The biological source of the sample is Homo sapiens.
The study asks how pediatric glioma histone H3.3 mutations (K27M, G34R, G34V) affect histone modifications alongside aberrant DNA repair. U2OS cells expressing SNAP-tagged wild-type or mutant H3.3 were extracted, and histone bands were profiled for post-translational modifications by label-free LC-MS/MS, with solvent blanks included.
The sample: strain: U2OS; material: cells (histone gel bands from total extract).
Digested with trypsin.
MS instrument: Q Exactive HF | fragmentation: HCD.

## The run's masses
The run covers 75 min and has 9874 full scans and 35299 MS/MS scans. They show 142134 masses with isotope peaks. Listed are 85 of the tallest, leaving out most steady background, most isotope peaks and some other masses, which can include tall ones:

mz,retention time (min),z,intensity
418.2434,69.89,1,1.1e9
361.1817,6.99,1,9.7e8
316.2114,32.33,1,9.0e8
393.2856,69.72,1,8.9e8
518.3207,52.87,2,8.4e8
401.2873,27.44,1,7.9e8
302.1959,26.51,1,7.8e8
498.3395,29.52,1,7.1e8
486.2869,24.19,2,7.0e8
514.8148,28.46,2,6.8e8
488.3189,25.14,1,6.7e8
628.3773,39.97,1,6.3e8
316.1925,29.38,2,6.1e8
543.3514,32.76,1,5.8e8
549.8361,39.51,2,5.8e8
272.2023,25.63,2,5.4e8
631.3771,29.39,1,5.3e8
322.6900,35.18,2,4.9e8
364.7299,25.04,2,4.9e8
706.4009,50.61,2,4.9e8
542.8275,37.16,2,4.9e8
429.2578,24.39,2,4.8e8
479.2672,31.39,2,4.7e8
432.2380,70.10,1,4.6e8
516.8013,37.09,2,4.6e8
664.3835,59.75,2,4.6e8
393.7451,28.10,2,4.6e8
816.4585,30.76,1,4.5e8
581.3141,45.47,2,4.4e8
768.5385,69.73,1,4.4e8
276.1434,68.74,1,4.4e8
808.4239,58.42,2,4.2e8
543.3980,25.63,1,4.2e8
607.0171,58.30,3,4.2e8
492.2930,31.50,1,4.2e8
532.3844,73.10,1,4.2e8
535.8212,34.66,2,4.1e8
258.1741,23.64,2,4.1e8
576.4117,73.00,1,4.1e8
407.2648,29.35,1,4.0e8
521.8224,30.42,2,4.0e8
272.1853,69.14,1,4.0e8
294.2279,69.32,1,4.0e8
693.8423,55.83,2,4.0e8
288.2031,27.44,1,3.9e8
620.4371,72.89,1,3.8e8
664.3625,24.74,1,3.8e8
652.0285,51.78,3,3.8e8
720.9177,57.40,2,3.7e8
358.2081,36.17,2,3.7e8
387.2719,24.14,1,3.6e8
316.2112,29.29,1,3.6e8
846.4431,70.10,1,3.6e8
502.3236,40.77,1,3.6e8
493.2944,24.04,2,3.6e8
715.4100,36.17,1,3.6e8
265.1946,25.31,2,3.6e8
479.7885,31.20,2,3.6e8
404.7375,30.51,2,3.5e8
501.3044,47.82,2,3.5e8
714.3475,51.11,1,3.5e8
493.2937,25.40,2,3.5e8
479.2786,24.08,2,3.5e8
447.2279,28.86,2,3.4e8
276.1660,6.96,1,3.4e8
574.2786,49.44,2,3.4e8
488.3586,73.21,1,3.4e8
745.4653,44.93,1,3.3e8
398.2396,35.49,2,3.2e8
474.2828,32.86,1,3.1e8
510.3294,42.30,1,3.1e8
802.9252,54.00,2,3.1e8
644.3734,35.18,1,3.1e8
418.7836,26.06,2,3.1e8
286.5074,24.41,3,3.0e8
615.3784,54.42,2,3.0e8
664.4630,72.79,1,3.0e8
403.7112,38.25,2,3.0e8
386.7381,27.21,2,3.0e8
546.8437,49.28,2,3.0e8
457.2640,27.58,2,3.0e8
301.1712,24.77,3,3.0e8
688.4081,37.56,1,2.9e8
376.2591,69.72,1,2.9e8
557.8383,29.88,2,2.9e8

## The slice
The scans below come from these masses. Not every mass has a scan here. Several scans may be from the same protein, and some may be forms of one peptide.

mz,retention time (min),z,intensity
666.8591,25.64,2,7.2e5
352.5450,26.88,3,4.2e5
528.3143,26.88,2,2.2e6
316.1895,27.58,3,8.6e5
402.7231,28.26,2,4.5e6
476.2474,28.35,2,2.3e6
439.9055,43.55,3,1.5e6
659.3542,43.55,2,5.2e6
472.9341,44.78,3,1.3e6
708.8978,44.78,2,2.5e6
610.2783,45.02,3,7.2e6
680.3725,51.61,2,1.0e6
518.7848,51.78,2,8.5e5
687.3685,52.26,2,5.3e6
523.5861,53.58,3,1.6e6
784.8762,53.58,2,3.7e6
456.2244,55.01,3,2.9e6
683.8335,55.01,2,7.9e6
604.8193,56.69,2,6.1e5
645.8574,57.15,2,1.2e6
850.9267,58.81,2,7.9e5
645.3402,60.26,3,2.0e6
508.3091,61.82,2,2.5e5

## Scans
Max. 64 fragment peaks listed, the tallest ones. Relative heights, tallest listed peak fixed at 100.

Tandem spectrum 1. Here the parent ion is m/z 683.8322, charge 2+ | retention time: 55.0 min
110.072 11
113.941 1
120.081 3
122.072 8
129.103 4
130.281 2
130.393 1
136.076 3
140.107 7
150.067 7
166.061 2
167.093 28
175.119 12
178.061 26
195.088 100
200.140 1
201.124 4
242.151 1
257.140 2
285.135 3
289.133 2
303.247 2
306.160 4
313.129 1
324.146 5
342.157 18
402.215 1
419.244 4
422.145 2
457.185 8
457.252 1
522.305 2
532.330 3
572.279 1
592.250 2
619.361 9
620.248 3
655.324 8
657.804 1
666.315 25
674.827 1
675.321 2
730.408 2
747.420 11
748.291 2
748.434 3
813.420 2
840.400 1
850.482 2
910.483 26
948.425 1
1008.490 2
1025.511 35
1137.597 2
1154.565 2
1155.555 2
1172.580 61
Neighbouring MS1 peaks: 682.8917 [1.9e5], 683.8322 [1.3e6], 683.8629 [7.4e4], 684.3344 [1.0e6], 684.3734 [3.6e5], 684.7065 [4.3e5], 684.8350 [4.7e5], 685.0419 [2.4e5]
Peaks accounted for: 175.119 = y1 +R; 306.160 = y2 +M; 419.244 = y3 +L; 532.330 = y4 +L; 619.361 = y5 +S; 747.420 = y6 +Q; 910.483 = y7 +Y; 1025.511 = y8 +D; 1172.580 = y9 +F; 655.324 = y10 2+ +H; 195.088 = b2 +GH; 342.157 = b3 +F; 457.185 = b4 +D; 620.248 = b5 +Y; 948.425 = b8 +QSL; 289.133 = y2-NH3; 402.215 = y3-NH3; 1008.490 = y8-NH3; 1154.565 = y9-H2O; 1155.555 = y9-NH3; 324.146 = b3-H2O; 167.093 = a2; 592.250 = a5; 674.827 = parent-H2O 2+; 675.321 = parent-NH3 2+; 201.124 = int(SL); 257.140 = int(HF-CO); 285.135 = int(HF); 110.072 = imm. H; 120.081 = imm. F; 136.076 = imm. Y
Possible sequences: {"GHFDYQSLLMR": "99%"}
From: Ubiquitin-conjugating enzyme E2 Z (UBE2Z, Q9H832)

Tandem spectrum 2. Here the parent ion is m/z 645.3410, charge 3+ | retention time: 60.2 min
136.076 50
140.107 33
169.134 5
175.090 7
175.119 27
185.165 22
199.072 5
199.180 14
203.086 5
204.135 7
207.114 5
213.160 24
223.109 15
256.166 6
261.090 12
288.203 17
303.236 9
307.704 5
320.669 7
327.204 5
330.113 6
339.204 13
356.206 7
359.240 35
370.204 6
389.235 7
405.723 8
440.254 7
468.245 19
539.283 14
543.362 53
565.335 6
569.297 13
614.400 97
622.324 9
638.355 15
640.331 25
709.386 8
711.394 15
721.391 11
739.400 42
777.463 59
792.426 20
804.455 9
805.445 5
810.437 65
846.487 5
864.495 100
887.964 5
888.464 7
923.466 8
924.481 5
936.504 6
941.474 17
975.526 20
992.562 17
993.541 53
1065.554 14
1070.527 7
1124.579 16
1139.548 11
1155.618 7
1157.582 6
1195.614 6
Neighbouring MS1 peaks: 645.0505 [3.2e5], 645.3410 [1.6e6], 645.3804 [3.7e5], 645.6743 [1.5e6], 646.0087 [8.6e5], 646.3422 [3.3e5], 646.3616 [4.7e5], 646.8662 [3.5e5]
Peaks accounted for: -
Possible sequences: no confident match

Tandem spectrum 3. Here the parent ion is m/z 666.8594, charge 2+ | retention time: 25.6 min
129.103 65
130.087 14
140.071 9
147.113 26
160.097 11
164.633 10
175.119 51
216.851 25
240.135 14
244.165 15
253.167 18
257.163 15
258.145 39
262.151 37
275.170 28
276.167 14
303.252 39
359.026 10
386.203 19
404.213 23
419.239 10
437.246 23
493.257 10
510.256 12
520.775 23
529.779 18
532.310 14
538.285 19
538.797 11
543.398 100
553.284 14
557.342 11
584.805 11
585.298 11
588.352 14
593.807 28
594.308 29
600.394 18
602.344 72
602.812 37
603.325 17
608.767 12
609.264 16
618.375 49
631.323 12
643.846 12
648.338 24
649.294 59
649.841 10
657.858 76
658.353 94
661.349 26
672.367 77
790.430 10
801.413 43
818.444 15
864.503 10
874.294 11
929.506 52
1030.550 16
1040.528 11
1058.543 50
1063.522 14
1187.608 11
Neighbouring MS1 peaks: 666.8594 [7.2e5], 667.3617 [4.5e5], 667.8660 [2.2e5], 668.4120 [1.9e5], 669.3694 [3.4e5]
Peaks accounted for: 147.113 = y1 +K; 275.170 = y2 +Q; 404.213 = y3 +E; 532.310 = y4 +K; 661.349 = y5 +E; 1063.522 = y9; 557.342 = b5; 672.367 = b6 +D; 801.413 = b7 +E; 929.506 = b8 +K; 1058.543 = b9 +E; 529.779 = b9 2+; 593.807 = b10 2+ +Q; 129.103 = y1-H2O; 130.087 = y1-NH3; 257.163 = y2-H2O; 258.145 = y2-NH3; 386.203 = y3-H2O; 253.167 = b2-NH3; 1040.528 = b9-H2O; 520.775 = b9-H2O 2+; 584.805 = b10-H2O 2+; 585.298 = b10-NH3 2+; 1030.550 = a9; 657.858 = parent-H2O 2+; 658.353 = parent-NH3 2+; 594.308 = b10 2+ M+1
Possible sequences: {"IRSTVDEKEQK": "99%"}
From: Dual specificity mitogen-activated protein kinase kinase 4 (MAP2K4, P45985)

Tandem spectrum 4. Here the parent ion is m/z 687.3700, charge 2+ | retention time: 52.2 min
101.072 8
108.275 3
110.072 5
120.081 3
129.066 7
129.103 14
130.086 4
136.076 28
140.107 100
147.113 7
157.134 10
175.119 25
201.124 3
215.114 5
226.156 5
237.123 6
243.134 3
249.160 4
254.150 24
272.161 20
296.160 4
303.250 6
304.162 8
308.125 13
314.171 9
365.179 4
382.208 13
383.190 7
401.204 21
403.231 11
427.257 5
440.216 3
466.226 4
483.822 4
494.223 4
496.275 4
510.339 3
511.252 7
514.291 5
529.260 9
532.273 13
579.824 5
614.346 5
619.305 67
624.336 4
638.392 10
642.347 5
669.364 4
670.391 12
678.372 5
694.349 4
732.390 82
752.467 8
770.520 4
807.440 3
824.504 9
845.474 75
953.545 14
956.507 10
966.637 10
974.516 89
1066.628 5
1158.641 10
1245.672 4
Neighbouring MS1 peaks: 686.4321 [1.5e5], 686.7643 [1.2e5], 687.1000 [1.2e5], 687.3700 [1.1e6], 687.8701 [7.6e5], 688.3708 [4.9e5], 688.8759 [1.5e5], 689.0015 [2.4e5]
Peaks accounted for: 175.119 = y1 +R; 304.162 = y2 +E; 403.231 = y3 +V; 532.273 = y4 +E; 619.305 = y5 +S; 732.390 = y6 +L; 845.474 = y7 +I; 974.516 = y8 +E; 1158.641 = y9 +K(+56.03); 579.824 = y9 2+; 1245.672 = y10 +S; 129.066 = b2 +GA; 529.260 = b5 +SK(+56.03)E; 642.347 = b6 +I; 956.507 = y8-H2O; 382.208 = b4-H2O; 383.190 = b4-NH3; 511.252 = b5-H2O; 624.336 = b6-H2O; 101.072 = a2; 201.124 = int(LS); 243.134 = int(EI); 254.150 = int(SK(+56.03)-H2O); 272.161 = int(SK(+56.03)); 296.160 = int(K(+56.03)E-H2O); 314.171 = int(K(+56.03)E); 401.204 = int(SK(+56.03)E); 427.257 = int(K(+56.03)EI); 514.291 = int(SK(+56.03)EI)
Possible sequences: {"GASK(+56.03)EILSEVER": "90%"}
From: T-complex protein 1 subunit gamma (CCT3, P49368)

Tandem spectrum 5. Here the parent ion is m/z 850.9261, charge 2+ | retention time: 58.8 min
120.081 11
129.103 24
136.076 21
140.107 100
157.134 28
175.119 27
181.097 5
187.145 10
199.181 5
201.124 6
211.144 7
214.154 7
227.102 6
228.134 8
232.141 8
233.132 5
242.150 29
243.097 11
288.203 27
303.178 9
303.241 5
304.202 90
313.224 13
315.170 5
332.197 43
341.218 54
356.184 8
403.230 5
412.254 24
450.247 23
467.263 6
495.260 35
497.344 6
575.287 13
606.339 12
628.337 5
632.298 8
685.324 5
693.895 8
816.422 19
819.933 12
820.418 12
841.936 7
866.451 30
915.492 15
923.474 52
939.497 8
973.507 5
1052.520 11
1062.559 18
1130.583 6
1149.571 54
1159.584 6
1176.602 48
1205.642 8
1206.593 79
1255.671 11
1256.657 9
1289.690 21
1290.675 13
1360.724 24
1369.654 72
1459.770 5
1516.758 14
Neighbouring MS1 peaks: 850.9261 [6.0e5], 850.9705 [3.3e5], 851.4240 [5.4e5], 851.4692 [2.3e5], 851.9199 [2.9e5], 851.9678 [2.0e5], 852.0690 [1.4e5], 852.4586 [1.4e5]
Peaks accounted for: 175.119 = y1 +R; 232.141 = y2 +G; 303.178 = y3 +A; 450.247 = y4 +F; 606.339 = y6 +GV; 866.451 = y8 +PY; 923.474 = y9 +G; 1052.520 = y10 +E; 1149.571 = y11 +P; 575.287 = y11 2+; 1206.593 = y12 +G; 1369.654 = y13 +Y; 332.197 = b2 +K(+56.03)F; 495.260 = b3 +Y; 315.170 = b2-NH3; 157.134 = a1; 304.202 = a2; 467.263 = a3; 227.102 = int(PE); 120.081 = imm. F; 136.076 = imm. Y
Possible sequences: {"K(+56.03)FYGPEGPYGVFAGR": "85%"}
From: Membrane-associated progesterone receptor component 1 (PGRMC1, O00264)

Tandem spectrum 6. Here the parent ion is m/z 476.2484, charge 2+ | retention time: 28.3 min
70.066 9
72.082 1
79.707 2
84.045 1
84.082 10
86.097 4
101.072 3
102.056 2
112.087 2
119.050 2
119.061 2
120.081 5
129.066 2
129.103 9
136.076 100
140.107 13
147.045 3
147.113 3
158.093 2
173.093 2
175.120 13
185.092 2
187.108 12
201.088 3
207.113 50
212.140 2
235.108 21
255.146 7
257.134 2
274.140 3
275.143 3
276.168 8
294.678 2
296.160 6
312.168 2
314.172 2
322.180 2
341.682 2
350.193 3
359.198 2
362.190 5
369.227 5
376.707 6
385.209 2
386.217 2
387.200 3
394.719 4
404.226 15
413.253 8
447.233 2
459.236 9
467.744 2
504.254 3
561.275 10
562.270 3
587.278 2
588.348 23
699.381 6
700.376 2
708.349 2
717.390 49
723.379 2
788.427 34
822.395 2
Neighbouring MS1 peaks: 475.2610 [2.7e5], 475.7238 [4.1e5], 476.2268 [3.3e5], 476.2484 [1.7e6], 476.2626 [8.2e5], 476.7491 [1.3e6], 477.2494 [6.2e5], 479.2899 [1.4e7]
Peaks accounted for: 175.120 = y1 +R; 276.168 = y2 +T; 404.226 = y3 +Q; 588.348 = y4 +K(+56.03); 294.678 = y4 2+; 717.390 = y5 +E; 359.198 = y5 2+; 788.427 = y6 +A; 394.719 = y6 2+; 235.108 = b2 +YA; 158.093 = y1-NH3; 386.217 = y3-H2O; 387.200 = y3-NH3; 699.381 = y5-H2O; 350.193 = y5-H2O 2+; 207.113 = a2; 173.093 = int(AE-CO); 201.088 = int(AE); 296.160 = int(EK(+56.03)-H2O); 314.172 = int(EK(+56.03)); 385.209 = int(AEK(+56.03)); 84.045 = imm. E-H2O; 101.072 = imm. Q; 102.056 = imm. E; 112.087 = imm. R-NH3; 136.076 = imm. Y
Possible sequences: {"YAEK(+56.03)QTR": "90%"}
From: Calponin-3 (CNN3, Q15417)

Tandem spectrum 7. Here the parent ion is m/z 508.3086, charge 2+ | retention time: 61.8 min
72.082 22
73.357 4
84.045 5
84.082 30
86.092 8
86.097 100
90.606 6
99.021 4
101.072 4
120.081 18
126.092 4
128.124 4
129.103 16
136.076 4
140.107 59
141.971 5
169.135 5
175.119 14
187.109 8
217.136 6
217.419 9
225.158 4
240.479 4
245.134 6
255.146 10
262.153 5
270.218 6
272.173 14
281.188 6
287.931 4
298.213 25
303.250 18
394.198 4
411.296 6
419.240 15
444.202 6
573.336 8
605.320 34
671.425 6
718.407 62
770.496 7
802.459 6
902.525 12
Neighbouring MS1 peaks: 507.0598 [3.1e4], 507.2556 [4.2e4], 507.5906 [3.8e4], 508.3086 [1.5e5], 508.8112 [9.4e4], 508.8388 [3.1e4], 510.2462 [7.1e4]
Peaks accounted for: 175.119 = y1 +R; 272.173 = y2 +P; 419.240 = y3 +F; 605.320 = y4 +W; 718.407 = y5 +L; 902.525 = y6 +K(+56.03); 298.213 = b2 +LK(+56.03); 411.296 = b3 +L; 255.146 = y2-NH3; 281.188 = b2-NH3; 270.218 = a2; 86.097 = imm. L/I; 120.081 = imm. F
Possible sequences: {"LK(+56.03)LWFPR": "90%"}
From: Evolutionarily conserved signaling intermediate in Toll pathway, mitochondrial (ECSIT, Q9BQ95)

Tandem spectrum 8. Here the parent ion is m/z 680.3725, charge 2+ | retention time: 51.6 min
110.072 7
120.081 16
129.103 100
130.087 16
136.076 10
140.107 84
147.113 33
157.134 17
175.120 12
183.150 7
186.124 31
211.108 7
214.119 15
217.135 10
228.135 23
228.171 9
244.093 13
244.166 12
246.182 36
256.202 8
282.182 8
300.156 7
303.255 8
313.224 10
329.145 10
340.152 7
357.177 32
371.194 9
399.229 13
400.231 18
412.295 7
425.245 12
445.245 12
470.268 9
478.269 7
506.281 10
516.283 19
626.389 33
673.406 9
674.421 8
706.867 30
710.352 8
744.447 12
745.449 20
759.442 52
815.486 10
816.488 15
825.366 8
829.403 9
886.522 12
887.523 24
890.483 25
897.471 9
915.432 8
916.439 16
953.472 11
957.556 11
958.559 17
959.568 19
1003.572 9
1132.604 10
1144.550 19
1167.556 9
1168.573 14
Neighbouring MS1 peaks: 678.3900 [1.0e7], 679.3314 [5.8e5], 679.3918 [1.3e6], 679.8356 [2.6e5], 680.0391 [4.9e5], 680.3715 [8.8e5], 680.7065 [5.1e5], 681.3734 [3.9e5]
Peaks accounted for: 147.113 = y1 +K; 244.166 = y2 +P; 478.269 = y4 +YA; 759.442 = y6 +PK(+56.03); 890.483 = y7 +M; 1003.572 = y8 +L; 1132.604 = y9 +E; 228.135 = b2 +IN; 357.177 = b3 +E; 470.268 = b4 +L; 129.103 = y1-H2O; 130.087 = y1-NH3; 211.108 = b2-NH3; 340.152 = b3-NH3; 445.245 = int(PK(+56.03)Y); 516.283 = int(PK(+56.03)YA); 136.076 = imm. Y
Possible sequences: {"INELMPK(+56.03)YAPK": "90%"}
From: Mesencephalic astrocyte-derived neurotrophic factor (MANF, P55145)

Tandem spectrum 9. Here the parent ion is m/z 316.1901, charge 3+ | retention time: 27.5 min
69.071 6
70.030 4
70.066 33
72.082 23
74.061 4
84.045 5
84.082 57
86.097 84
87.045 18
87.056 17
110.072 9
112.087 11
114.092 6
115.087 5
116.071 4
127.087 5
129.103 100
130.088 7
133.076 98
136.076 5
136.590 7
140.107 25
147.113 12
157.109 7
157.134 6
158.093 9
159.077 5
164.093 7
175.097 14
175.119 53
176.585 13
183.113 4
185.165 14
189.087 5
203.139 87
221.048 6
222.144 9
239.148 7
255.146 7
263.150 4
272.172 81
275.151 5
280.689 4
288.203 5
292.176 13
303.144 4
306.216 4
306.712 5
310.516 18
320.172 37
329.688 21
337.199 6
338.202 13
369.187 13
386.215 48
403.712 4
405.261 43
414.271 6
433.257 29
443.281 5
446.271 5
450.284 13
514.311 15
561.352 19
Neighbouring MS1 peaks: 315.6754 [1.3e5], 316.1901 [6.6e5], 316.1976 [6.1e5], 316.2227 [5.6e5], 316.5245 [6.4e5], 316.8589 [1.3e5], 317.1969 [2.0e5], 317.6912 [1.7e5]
Peaks accounted for: 175.119 = y1 +R; 272.172 = y2 +P; 136.590 = y2 2+; 386.215 = y3 +N; 514.311 = y4 +K; 320.172 = b2 +RY; 433.257 = b3 +I; 561.352 = b4 +K; 338.202 = b5 2+ +N; 157.109 = y1-H2O; 158.093 = y1-NH3; 255.146 = y2-NH3; 369.187 = y3-NH3; 303.144 = b2-NH3; 329.688 = b5-NH3 2+; 292.176 = a2; 405.261 = a3; 310.516 = parent-NH3 3+; 70.066 = imm. P; 84.082 = imm. K-NH3; 86.097 = imm. L/I; 87.056 = imm. N; 112.087 = imm. R-NH3; 136.076 = imm. Y
Possible sequences: {"RYIKNPR": "99%"}
From: T-complex protein 1 subunit gamma (CCT3, P49368)

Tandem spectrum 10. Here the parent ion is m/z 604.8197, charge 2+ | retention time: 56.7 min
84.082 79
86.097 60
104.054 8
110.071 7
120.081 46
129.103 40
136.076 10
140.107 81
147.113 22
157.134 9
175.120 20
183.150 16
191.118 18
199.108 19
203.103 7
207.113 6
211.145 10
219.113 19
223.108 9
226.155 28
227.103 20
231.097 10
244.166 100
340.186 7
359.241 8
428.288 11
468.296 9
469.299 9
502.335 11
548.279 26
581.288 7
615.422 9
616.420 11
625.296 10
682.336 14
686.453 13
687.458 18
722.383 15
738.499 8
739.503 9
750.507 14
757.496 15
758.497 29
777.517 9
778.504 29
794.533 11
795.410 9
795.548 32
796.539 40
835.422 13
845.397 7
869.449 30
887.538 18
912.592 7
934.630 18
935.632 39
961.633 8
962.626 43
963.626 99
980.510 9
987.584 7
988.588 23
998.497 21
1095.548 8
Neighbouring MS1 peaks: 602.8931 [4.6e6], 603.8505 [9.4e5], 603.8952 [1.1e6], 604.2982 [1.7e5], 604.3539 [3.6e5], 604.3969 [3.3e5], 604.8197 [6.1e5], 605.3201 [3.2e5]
Peaks accounted for: 175.120 = y1 +R; 359.241 = y2 +K(+56.03); 722.383 = y5 +SFE; 869.449 = y6 +F; 998.497 = y7 +E; 1095.548 = y8 +P; 548.279 = y8 2+; 211.145 = b2 +LP; 340.186 = b3 +E; 183.150 = a2; 86.097 = imm. L/I; 120.081 = imm. F
Possible sequences: {"LPEFSFEK(+56.03)R": "75%"}
From: Endoplasmic reticulum junction formation protein lunapark (LNPK, Q9C0E8), if the peptide is right

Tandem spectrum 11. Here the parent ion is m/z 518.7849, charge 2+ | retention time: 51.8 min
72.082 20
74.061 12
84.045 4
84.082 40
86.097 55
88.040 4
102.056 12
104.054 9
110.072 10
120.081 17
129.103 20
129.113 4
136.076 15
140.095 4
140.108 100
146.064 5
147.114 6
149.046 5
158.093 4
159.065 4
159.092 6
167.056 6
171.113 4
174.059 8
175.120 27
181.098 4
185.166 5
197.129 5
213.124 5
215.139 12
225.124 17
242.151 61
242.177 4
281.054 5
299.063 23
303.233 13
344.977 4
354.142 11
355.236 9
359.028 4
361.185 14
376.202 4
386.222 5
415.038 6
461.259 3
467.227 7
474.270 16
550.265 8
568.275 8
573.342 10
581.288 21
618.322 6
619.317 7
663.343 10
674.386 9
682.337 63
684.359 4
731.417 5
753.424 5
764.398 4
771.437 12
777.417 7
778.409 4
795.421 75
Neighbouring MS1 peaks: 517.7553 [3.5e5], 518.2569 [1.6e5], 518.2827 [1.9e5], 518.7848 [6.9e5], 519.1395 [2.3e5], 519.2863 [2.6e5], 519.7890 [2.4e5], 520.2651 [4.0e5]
Peaks accounted for: -
Possible sequences: no confident match

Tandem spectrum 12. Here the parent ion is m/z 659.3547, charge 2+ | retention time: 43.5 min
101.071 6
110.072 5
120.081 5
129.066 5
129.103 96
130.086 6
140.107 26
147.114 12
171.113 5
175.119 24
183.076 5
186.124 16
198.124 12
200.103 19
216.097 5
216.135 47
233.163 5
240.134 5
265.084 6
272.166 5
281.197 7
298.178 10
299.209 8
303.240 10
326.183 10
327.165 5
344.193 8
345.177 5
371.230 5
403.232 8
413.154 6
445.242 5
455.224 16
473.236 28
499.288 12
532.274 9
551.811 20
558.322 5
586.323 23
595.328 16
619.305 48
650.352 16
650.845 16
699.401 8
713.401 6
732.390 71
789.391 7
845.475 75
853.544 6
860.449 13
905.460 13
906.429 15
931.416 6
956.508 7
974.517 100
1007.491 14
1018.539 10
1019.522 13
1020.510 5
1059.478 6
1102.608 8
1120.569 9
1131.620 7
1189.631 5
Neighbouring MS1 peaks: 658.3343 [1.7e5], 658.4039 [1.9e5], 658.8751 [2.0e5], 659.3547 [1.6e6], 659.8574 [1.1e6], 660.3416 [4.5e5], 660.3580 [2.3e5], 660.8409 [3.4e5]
Compared with scan 4, this peptide measures about 56.03 Da lighter. Shared peaks include scan 4's b2, y1, y3, y4, y5, y6, y7 and y8. Moved by the same mass, divided by the ion's charge: that scan's b5 to 473.236, b6 to 586.323, y9 to 1102.608, y9 2+ to 551.811.
Peaks accounted for: 175.119 = y1 +R; 403.232 = y3 +VE; 532.274 = y4 +E; 619.305 = y5 +S; 732.390 = y6 +L; 845.475 = y7 +I; 974.517 = y8 +E; 1102.608 = y9 +K; 551.811 = y9 2+; 595.328 = y10 2+ +S; 129.066 = b2 +GA; 216.097 = b3 +S; 344.193 = b4 +K; 473.236 = b5 +E; 586.323 = b6 +I; 699.401 = b7 +L; 956.508 = y8-H2O; 326.183 = b4-H2O; 327.165 = b4-NH3; 455.224 = b5-H2O; 101.071 = a2; 445.242 = a5; 558.322 = a6; 650.352 = parent-H2O 2+; 650.845 = parent-NH3 2+; 198.124 = int(SK-H2O); 216.135 = int(SK); 345.177 = int(SKE); 371.230 = int(KEI)
Possible sequences: {"GASKEILSEVER": "99%"}
From: T-complex protein 1 subunit gamma (CCT3, P49368)

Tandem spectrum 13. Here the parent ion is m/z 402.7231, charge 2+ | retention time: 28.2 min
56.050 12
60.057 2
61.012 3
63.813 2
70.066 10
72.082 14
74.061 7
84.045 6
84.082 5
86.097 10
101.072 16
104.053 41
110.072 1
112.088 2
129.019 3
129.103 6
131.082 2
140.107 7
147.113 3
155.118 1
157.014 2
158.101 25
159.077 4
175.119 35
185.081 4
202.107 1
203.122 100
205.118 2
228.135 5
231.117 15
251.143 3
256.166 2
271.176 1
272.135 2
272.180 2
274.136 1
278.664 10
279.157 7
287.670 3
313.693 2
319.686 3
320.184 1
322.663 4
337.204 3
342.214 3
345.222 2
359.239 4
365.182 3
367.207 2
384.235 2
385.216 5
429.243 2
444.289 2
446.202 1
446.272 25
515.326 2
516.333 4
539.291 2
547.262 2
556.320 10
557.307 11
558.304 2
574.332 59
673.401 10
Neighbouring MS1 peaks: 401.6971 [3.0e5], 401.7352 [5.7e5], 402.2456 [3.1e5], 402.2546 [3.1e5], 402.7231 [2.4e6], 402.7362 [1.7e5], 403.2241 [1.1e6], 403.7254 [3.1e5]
Peaks accounted for: 175.119 = y1 +R; 359.239 = y3 +AL; 574.332 = y5 +SQ; 287.670 = y5 2+; 673.401 = y6 +V; 337.204 = y6 2+; 231.117 = b2 +MV; 271.176 = y2-NH3; 342.214 = y3-NH3; 556.320 = y5-H2O; 557.307 = y5-NH3; 278.664 = y5-H2O 2+; 279.157 = y5-NH3 2+; 203.122 = a2; 72.082 = imm. V; 84.045 = imm. Q-NH3; 86.097 = imm. L/I; 101.072 = imm. Q; 104.053 = imm. M; 112.088 = imm. R-NH3
Possible sequences: {"MVSQALR": "65%", "MVQSALR": "20%"}
From: Coagulation factor VII (F7, P08709), if the peptide is right

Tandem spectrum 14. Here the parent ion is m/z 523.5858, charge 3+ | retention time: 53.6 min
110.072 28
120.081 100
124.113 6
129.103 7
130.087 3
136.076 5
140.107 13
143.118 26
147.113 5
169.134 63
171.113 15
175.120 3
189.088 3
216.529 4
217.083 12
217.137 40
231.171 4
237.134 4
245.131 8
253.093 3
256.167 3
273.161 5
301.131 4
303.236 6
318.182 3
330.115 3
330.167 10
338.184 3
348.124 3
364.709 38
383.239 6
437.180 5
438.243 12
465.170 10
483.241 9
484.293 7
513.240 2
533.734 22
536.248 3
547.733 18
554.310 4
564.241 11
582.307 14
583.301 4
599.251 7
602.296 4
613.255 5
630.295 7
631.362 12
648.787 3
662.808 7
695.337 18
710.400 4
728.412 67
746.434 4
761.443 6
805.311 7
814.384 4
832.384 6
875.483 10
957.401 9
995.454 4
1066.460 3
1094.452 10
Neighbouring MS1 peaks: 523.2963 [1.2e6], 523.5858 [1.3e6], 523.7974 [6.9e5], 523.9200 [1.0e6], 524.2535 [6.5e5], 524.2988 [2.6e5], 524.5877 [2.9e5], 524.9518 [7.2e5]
Peaks accounted for: 231.171 = y2 +VL; 695.337 = y6; 832.384 = y7 +H; 995.454 = y8 +Y; 662.808 = y11 2+ +SEL; 245.131 = b2 +LM; 814.384 = y7-H2O; 217.137 = a2; 110.072 = imm. H; 136.076 = imm. Y
Possible sequences: {"LMSELYHPDDHVL": "90%"}
From: Translation initiation factor eIF2B subunit beta (EIF2B2, P49770)

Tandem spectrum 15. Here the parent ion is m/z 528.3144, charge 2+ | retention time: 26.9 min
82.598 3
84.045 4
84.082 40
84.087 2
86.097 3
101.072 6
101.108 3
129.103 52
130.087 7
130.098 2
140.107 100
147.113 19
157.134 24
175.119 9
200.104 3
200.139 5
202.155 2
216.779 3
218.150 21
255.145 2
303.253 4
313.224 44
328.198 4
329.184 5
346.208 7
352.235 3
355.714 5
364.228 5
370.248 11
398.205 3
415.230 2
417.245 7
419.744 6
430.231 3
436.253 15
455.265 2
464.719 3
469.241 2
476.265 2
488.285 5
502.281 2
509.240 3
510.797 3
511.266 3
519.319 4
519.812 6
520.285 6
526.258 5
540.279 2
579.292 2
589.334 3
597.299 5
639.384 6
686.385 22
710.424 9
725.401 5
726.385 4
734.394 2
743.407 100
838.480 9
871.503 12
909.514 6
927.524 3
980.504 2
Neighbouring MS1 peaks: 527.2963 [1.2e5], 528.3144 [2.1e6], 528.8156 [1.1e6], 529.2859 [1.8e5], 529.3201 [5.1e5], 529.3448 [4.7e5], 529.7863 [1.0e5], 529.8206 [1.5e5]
Peaks accounted for: 147.113 = y1 +K; 218.150 = y2 +A; 589.334 = y6; 686.385 = y7 +P; 927.524 = y9 +LQ; 370.248 = b3 +KLQ; 838.480 = b8; 419.744 = b8 2+; 909.514 = b9 +A; 455.265 = b9 2+; 129.103 = y1-H2O; 130.087 = y1-NH3; 200.139 = y2-H2O; 352.235 = b3-H2O; 101.108 = a1; 84.045 = imm. Q-NH3; 84.082 = imm. K-NH3; 86.097 = imm. L/I; 101.072 = imm. Q
Possible sequences: {"KLQPAQTAAK": "90%", "KLQPATQAAK": "5%"}
From: Alkaline phosphatase, placental type (ALPP, P05187) (or a close relative)

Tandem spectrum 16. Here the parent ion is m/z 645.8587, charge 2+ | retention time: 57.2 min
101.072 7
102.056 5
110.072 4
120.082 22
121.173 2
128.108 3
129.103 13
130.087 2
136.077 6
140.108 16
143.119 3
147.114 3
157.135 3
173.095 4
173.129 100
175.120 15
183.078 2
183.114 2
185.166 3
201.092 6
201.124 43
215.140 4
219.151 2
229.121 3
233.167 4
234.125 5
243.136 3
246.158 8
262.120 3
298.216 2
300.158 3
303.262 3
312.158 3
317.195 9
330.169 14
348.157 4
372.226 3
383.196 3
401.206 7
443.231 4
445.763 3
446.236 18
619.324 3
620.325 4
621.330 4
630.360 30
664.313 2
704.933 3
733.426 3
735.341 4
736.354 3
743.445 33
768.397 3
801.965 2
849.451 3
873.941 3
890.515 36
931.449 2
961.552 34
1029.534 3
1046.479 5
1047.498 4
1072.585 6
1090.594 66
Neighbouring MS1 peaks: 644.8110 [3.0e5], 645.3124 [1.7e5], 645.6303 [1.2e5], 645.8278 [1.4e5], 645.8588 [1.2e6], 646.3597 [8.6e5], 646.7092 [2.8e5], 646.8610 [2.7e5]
Peaks accounted for: 175.120 = y1 +R; 246.158 = y2 +A; 317.195 = y3 +A; 446.236 = y4 +E; 630.360 = y5 +K(+56.03); 743.445 = y6 +L; 372.226 = y6 2+; 890.515 = y7 +F; 445.763 = y7 2+; 961.552 = y8 +A; 1090.594 = y9 +E; 201.124 = b2 +TV; 330.169 = b3 +E; 401.206 = b4 +A; 1072.585 = y9-H2O; 183.114 = b2-H2O; 312.158 = b3-H2O; 383.196 = b4-H2O; 173.129 = a2; 229.121 = int(VE); 298.216 = int(LK(+56.03)); 300.158 = int(VEA); 348.157 = int(EAF); 102.056 = imm. E; 120.082 = imm. F
Possible sequences: {"TVEAFLK(+56.03)EAAR": "90%"}
From: Translation initiation factor eIF2B subunit beta (EIF2B2, P49770)

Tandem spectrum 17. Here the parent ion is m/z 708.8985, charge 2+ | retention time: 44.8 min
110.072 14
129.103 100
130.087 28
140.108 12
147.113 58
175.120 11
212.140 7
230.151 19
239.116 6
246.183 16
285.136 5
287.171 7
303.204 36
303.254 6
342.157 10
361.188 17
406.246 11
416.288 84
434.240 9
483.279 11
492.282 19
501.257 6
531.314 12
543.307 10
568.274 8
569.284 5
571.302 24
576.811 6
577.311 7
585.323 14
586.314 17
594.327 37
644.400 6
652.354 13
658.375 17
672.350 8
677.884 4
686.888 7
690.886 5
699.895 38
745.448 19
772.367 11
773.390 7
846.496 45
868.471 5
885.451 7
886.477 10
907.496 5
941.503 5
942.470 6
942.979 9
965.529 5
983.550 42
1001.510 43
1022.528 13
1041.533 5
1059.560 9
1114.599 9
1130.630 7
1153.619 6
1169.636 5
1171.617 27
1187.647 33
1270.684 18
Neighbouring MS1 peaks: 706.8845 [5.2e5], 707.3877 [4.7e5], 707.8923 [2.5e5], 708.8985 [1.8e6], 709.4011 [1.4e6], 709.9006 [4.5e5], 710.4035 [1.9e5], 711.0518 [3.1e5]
Peaks accounted for: 147.113 = y1 +K; 246.183 = y2 +V; 303.204 = y3 +G; 416.288 = y4 +I; 531.314 = y5 +D; 644.400 = y6 +I; 745.448 = y7 +T; 846.496 = y8 +T; 983.550 = y9 +H; 492.282 = y9 2+; 1130.630 = y10 +F; 1187.647 = y11 +G; 594.327 = y11 2+; 658.375 = y12 2+ +K; 230.151 = b2 +TK; 287.171 = b3 +G; 434.240 = b4 +F; 571.302 = b5 +H; 672.350 = b6 +T; 773.390 = b7 +T; 886.477 = b8 +I; 1001.510 = b9 +D; 501.257 = b9 2+; 1114.599 = b10 +I; 1171.617 = b11 +G; 586.314 = b11 2+; 1270.684 = b12 +V; 129.103 = y1-H2O; 130.087 = y1-NH3; 483.279 = y9-H2O 2+; 1169.636 = y11-H2O; 585.323 = y11-H2O 2+; 212.140 = b2-H2O; 868.471 = b8-H2O; 577.311 = b11-H2O 2+; 406.246 = a4; 543.307 = a5; 699.895 = parent-H2O 2+; 239.116 = int(HT); 285.136 = int(FH); 342.157 = int(GFH); 110.072 = imm. H
Possible sequences: {"TKGFHTTIDIGVK": "99%"}
From: Calponin-3 (CNN3, Q15417)

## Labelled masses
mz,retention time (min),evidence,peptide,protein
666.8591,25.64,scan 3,IRSTVDEKEQK,MAP2K4
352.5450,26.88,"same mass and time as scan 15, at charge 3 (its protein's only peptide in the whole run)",KLQPAQTAAK,ALPP (or a close relative) (rests on one peptide)
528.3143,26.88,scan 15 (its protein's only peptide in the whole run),KLQPAQTAAK,ALPP (or a close relative) (rests on one peptide)
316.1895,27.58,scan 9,RYIKNPR,CCT3
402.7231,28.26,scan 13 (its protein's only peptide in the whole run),MVSQALR (uncertain),"F7, if the peptide is right (rests on one peptide)"
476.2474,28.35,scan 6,YAEK(+56.03)QTR,CNN3
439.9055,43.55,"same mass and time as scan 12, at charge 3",GASKEILSEVER,CCT3
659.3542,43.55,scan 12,GASKEILSEVER,CCT3
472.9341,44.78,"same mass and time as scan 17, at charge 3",TKGFHTTIDIGVK,CNN3
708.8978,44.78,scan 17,TKGFHTTIDIGVK,CNN3
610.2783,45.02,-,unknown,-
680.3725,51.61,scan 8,INELMPK(+56.03)YAPK,MANF
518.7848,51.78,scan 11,unknown,-
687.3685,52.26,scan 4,GASK(+56.03)EILSEVER,CCT3
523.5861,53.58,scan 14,LMSELYHPDDHVL,EIF2B2
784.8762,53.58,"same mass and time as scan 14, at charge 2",LMSELYHPDDHVL,EIF2B2
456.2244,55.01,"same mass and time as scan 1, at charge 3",GHFDYQSLLMR,UBE2Z
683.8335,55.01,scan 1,GHFDYQSLLMR,UBE2Z
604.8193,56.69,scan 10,LPEFSFEK(+56.03)R (uncertain),"LNPK, if the peptide is right"
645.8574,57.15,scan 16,TVEAFLK(+56.03)EAAR,EIF2B2
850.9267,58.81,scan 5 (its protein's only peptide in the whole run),K(+56.03)FYGPEGPYGVFAGR,PGRMC1 (rests on one peptide)
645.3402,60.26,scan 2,unknown,-
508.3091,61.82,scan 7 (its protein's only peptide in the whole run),LK(+56.03)LWFPR,ECSIT (rests on one peptide)

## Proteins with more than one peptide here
- Scans 4, 9 and 12: 2 peptides of T-complex protein 1 subunit gamma (CCT3, P49368). These scans cover residues 231-237 and 378-389 of its 545 residues.
- Scans 6 and 17: 2 peptides of Calponin-3 (CNN3, Q15417). These scans cover residues 131-150 of its 329 residues.
- Scans 14 and 16: 2 peptides of Translation initiation factor eIF2B subunit beta (EIF2B2, P49770). These scans cover residues 173-183 and 339-351 of its 351 residues.